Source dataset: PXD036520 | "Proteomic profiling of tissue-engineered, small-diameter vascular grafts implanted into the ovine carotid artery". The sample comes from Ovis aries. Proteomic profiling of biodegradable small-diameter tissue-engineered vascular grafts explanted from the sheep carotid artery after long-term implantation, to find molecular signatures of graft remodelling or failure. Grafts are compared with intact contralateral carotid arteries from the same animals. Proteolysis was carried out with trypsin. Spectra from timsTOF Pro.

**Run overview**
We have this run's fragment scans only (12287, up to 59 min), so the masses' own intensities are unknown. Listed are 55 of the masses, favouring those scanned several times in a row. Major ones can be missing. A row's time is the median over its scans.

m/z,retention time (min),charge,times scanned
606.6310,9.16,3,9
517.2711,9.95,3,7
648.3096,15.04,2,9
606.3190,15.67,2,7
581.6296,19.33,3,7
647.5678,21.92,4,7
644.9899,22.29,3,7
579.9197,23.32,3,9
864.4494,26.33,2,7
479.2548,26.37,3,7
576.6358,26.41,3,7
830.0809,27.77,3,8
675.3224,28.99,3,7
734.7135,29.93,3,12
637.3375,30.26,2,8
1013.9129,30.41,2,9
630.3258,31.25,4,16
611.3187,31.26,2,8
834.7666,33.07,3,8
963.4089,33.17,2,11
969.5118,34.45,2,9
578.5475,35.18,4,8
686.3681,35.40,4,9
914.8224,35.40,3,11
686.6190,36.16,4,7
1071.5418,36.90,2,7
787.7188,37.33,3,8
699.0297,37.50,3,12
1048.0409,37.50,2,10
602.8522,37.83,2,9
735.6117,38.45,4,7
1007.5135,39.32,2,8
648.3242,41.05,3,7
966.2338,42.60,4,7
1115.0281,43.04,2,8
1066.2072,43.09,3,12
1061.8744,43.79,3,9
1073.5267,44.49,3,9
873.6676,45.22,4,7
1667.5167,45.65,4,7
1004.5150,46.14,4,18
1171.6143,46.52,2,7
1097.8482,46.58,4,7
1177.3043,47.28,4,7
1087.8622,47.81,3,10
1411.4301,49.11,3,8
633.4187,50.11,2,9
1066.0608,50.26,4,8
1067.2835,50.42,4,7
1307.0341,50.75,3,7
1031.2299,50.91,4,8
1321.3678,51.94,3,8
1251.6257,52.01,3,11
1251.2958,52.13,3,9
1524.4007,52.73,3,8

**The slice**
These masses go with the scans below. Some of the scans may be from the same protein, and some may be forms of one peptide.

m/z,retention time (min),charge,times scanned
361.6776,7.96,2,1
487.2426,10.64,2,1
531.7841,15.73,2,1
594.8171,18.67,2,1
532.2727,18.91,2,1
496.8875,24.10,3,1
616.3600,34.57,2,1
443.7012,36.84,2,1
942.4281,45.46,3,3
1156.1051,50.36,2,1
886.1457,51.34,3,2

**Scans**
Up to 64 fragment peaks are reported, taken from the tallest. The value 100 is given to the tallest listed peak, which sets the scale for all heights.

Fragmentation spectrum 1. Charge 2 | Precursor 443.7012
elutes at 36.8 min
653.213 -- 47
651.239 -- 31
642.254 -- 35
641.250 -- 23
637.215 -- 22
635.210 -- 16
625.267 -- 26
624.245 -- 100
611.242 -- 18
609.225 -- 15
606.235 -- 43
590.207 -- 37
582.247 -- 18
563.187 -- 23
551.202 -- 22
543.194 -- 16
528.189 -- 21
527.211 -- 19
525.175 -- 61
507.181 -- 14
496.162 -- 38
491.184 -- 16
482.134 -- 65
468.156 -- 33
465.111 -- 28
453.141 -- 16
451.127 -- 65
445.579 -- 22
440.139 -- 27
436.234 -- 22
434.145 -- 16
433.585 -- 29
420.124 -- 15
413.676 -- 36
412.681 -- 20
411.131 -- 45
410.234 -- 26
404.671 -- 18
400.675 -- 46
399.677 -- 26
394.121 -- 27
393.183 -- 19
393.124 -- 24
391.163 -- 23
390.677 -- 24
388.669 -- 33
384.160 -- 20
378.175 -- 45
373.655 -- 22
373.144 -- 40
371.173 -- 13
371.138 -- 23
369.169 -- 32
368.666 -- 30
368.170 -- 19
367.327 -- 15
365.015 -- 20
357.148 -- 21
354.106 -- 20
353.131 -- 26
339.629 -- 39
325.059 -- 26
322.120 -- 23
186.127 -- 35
ID: no reliable match

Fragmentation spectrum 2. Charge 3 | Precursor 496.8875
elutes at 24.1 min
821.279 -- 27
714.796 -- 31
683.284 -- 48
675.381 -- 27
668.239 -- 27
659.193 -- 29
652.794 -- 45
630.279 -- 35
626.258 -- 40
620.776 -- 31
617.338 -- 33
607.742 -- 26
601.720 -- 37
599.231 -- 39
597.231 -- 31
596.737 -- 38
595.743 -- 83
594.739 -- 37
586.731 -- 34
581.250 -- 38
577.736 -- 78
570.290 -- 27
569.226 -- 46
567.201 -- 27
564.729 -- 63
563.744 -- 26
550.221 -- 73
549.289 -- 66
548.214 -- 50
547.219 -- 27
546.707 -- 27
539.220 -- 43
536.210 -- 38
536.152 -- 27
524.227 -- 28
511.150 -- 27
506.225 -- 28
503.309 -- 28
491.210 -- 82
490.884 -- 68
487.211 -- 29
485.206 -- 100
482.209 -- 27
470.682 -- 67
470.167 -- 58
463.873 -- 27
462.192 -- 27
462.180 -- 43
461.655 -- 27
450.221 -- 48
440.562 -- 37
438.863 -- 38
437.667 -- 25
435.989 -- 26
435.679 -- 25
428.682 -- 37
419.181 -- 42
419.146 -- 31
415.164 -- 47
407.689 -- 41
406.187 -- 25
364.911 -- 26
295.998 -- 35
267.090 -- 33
ID: not identified

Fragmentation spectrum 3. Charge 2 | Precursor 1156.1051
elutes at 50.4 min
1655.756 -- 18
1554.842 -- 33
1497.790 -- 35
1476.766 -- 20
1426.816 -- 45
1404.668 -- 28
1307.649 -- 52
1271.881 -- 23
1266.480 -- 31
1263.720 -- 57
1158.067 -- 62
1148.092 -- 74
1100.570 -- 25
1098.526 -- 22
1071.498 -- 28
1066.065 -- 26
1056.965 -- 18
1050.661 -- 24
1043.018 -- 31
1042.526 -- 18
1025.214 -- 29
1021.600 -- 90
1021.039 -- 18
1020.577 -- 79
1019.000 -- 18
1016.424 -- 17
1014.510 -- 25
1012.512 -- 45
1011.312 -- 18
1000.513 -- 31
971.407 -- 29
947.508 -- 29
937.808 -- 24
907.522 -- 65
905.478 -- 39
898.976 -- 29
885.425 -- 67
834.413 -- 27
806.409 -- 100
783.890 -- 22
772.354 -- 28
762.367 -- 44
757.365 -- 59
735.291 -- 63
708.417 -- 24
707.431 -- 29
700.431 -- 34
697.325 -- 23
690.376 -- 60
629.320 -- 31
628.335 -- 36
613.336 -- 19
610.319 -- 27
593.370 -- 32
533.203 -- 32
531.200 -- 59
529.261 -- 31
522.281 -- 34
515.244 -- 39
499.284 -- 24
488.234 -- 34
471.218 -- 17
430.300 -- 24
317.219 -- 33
ID: IISGQEEGAYGWITVNYLLGK, 99%
Source protein: apyrase (JEQ12_011533, A0A836CR57)
Ion assignments: 317.219 y3 | 430.300 y4 | 499.284 b5 | 593.370 y5 | 610.319 b6-H2O | 628.335 b6 | 690.376 y6-NH3 | 757.365 b7 | 885.425 b9 | 907.522 y8 | 1043.018 y19 2+ | 1263.720 y11 | 1404.668 b13 | 1497.790 y13 | 1554.842 y14

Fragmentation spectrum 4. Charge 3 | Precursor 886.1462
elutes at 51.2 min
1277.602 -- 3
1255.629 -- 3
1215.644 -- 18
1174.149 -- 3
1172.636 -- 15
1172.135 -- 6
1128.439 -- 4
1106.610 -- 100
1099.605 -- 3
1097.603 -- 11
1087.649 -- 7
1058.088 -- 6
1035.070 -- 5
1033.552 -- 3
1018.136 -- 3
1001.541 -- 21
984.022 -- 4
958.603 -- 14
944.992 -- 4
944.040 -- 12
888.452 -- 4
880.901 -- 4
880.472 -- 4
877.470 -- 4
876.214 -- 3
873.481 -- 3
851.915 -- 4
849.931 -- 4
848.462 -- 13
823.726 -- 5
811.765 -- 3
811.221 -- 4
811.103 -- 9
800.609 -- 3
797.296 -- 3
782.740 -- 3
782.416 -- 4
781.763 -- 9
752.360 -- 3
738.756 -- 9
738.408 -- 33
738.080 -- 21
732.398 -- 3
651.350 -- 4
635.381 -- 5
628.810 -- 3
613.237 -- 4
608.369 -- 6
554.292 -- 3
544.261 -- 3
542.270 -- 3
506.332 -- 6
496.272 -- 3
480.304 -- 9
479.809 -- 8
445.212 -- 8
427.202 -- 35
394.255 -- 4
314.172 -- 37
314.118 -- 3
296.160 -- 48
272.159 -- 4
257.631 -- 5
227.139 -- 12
ID: ALSMPLNGLK[+43.0058]EEDKEPIIELFVK, 15% / [+43.0058]-ALSMPLNGLKEEDKEPIIELFVK, 10% / ALSMPLNGLKEEDK[+43.0058]EPIIELFVK, 5% / none of these, 70%
The site of the modification is ambiguous.
Source protein: Chloride intracellular channel protein (JEQ12_010091, A0A6P3E1Y6), if the peptide is right
Ion assignments, taking the likeliest candidate: 272.159 b3 | 479.809 y8 2+ | 506.332 y4 | 608.369 y10 2+ | 635.381 y5 | 849.931 b15 2+ | 880.472 y14 2+ | 958.603 y8 | 1087.649 y9

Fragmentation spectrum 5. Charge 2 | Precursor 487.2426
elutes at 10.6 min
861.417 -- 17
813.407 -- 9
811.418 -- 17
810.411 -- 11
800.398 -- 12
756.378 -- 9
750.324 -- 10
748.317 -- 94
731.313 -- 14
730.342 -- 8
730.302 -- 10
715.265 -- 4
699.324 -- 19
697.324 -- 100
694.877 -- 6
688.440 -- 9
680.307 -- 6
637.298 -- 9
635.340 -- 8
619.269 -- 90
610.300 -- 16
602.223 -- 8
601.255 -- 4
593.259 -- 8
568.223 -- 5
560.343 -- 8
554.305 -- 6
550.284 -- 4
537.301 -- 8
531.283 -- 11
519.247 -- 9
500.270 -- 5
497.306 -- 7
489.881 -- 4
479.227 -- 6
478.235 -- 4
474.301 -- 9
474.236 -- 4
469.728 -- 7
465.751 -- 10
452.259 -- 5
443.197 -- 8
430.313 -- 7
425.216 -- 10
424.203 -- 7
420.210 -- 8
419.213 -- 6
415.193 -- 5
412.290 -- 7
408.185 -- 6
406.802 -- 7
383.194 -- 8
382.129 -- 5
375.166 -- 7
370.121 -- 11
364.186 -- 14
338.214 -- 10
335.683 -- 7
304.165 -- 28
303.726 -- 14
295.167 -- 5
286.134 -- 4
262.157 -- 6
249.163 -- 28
ID: YLSNAYSR, 98%
Source protein: Chloride intracellular channel protein (JEQ12_010091, A0A6P3E1Y6)
Ion assignments: 249.163 a2 | 364.186 b3 | 408.185 y3-NH3 | 425.216 y3 | 478.235 b4 | 479.227 y4-NH3 | 593.259 y5-NH3 | 610.300 y5 | 680.307 y6-NH3 | 697.324 y6 | 810.411 y7

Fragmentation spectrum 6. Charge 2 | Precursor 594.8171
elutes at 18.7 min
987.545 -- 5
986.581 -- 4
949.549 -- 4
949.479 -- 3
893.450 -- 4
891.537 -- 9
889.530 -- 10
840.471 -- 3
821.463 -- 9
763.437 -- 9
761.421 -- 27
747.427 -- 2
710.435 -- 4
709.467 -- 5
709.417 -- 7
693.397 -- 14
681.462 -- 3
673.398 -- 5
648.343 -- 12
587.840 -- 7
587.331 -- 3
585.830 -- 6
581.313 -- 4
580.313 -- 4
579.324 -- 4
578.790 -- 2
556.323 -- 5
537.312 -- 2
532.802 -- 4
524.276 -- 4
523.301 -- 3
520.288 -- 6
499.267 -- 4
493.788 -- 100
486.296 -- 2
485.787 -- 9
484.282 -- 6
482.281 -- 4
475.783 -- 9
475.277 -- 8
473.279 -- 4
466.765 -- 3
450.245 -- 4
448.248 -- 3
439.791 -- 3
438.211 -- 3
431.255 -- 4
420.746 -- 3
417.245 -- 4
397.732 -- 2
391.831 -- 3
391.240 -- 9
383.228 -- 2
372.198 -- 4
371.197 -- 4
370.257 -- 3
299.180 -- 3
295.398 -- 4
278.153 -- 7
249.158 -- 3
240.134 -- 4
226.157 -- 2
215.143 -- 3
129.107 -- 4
ID: SDPKLQELMK, 99%
Source protein: Calponin-homology (CH) domain-containing protein (JEQ12_006069, A0A835ZRA3)
Ion assignments: 226.157 internal PK | 278.153 y2 | 371.197 internal LQE | 391.240 y3 | 484.282 internal LQEL | 493.788 y8 2+ | 520.288 y4 | 523.301 b5-H2O | 524.276 b5-NH3 | 648.343 y5 | 761.421 y6 | 889.530 y7 | 986.581 y8

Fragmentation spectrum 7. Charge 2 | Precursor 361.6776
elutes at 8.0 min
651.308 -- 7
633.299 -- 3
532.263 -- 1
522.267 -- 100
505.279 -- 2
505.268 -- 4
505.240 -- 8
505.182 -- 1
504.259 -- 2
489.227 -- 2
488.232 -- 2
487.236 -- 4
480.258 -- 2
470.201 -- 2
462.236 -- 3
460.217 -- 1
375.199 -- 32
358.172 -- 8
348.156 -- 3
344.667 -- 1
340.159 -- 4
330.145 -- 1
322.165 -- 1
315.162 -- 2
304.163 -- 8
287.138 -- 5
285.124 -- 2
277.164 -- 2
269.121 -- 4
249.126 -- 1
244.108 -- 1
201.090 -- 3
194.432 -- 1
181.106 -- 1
ID: LNFGNSA, 70% / none of these, 30%
Source protein: Ion transport domain-containing protein (JEQ12_014211, A0A836AJ13), if the peptide is right
Ion assignments: 330.145 y4-H2O | 348.156 y4 | 358.172 b3-NH3 | 375.199 b3 | 633.299 b6

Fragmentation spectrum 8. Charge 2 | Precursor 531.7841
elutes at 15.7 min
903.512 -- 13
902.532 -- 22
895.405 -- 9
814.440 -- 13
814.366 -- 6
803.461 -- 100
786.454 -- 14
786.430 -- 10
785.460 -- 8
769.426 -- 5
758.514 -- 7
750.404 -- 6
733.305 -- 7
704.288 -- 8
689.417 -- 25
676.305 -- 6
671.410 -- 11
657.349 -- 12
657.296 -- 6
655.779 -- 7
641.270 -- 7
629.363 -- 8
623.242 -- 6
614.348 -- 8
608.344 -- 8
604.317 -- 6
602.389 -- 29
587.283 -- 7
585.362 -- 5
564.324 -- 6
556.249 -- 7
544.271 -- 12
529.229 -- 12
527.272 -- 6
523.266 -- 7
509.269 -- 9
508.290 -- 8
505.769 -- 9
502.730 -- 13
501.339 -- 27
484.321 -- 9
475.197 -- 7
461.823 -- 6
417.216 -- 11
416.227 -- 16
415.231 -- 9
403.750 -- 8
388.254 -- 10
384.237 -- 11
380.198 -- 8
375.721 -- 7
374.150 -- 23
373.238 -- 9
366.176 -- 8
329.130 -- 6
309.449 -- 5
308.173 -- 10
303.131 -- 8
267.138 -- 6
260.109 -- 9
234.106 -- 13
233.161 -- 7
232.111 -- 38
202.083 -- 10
ID: C[+57.0215]VNSTLQIK, 99%
Source protein: Adenylyl cyclase-associated protein (JEQ12_000182, A0A836APE0)
Ion assignments: 202.083 internal NS | 232.111 a2 | 260.109 b2 | 303.131 internal NST | 374.150 b3 | 388.254 y3 | 501.339 y4 | 523.266 parent-NH3 2+ | 585.362 y5-NH3 | 602.389 y5 | 657.296 b6-H2O | 671.410 y6-H2O | 689.417 y6 | 785.460 y7-H2O | 786.430 y7-NH3 | 803.461 y7 | 902.532 y8

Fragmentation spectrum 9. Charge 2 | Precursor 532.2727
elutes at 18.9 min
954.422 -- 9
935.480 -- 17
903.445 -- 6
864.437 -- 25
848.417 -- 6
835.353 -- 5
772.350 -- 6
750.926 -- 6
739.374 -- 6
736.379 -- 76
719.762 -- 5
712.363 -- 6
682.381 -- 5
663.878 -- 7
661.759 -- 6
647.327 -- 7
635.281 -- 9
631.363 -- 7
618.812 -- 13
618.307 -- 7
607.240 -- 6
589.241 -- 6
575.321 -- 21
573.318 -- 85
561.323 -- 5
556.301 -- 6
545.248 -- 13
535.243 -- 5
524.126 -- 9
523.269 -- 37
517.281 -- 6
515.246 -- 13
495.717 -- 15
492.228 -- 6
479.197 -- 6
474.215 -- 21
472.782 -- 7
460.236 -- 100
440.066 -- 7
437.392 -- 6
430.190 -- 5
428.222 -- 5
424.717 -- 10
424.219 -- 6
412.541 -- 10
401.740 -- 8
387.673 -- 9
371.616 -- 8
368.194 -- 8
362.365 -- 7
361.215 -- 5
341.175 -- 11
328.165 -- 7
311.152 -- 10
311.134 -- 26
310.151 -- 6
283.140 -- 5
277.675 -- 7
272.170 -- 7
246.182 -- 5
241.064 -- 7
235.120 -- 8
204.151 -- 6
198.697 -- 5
ID: QAQYLGMPR, 99%
Source protein: Adenosylhomocysteinase (JEQ12_004573, A0A6P3EBV9)
Ion assignments: 272.170 y2 | 310.151 b3-H2O | 311.134 b3-NH3 | 328.165 b3 | 460.236 y4 | 523.269 parent-H2O 2+ | 556.301 y5-NH3 | 573.318 y5 | 736.379 y6 | 864.437 y7 | 935.480 y8

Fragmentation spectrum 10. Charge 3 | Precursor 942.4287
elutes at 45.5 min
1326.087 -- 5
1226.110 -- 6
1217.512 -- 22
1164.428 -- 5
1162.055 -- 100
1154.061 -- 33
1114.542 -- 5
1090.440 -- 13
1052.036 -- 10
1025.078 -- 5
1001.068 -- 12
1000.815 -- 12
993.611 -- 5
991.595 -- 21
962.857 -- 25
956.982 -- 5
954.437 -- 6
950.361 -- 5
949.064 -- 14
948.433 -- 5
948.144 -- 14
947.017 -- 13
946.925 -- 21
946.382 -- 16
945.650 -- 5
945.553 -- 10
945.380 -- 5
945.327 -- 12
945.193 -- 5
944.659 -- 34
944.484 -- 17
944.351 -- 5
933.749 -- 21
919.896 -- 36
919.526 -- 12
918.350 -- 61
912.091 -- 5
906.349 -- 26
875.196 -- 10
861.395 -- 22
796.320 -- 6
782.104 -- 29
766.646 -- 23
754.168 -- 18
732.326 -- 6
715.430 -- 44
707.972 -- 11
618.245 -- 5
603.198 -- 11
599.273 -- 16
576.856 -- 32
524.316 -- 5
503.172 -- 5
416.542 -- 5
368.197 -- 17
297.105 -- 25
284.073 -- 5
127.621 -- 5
ID: unknown

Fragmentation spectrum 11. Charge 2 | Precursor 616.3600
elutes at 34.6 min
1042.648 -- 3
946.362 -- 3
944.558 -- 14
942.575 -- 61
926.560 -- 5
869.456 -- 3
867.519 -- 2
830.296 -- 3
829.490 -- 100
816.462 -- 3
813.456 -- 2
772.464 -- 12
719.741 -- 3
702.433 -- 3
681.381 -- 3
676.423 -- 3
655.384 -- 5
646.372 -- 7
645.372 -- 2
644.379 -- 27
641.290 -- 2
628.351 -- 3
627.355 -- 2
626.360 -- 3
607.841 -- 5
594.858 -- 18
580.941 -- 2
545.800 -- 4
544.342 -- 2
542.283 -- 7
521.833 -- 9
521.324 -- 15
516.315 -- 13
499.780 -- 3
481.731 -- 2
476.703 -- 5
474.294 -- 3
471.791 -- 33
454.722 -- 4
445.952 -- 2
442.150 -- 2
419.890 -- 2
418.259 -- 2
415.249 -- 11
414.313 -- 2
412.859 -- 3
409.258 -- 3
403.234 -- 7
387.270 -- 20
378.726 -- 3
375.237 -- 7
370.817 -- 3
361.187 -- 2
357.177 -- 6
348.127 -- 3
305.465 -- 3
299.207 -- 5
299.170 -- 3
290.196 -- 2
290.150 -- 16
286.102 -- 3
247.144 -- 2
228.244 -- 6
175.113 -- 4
ID: FVRGKQEVIR, 90%
Source protein: a variant or close relative of peptidylprolyl isomerase (JEQ12_004494, A0A835ZVY6)
Ion assignments: 247.144 b2 | 357.177 internal QEV | 387.270 y3 | 415.249 y7 2+ | 516.315 y4 | 626.360 y5-H2O | 644.379 y5 | 772.464 y6 | 829.490 y7

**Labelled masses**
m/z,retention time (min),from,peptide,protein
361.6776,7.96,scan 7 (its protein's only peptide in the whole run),LNFGNSA (uncertain),"Ion transport domain-containing protein (A0A836AJ13), if the peptide is right (rests on one peptide)"
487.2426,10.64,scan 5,YLSNAYSR,Chloride intracellular channel protein (A0A6P3E1Y6)
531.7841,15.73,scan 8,C[+57.0215]VNSTLQIK,Adenylyl cyclase-associated protein (A0A836APE0)
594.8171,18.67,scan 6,SDPKLQELMK,Calponin-homology (CH) domain-containing protein (A0A835ZRA3)
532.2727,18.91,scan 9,QAQYLGMPR,Adenosylhomocysteinase (A0A6P3EBV9)
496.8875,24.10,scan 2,unknown,-
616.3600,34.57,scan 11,FVRGKQEVIR,a variant or close relative of peptidylprolyl isomerase (A0A835ZVY6)
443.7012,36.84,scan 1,unknown,-
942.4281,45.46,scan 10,unknown,-
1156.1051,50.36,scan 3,IISGQEEGAYGWITVNYLLGK,apyrase (A0A836CR57)
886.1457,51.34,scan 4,ALSMPLNGLK[+43.0058]EEDKEPIIELFVK (only a guess),"Chloride intracellular channel protein (A0A6P3E1Y6), if the peptide is right"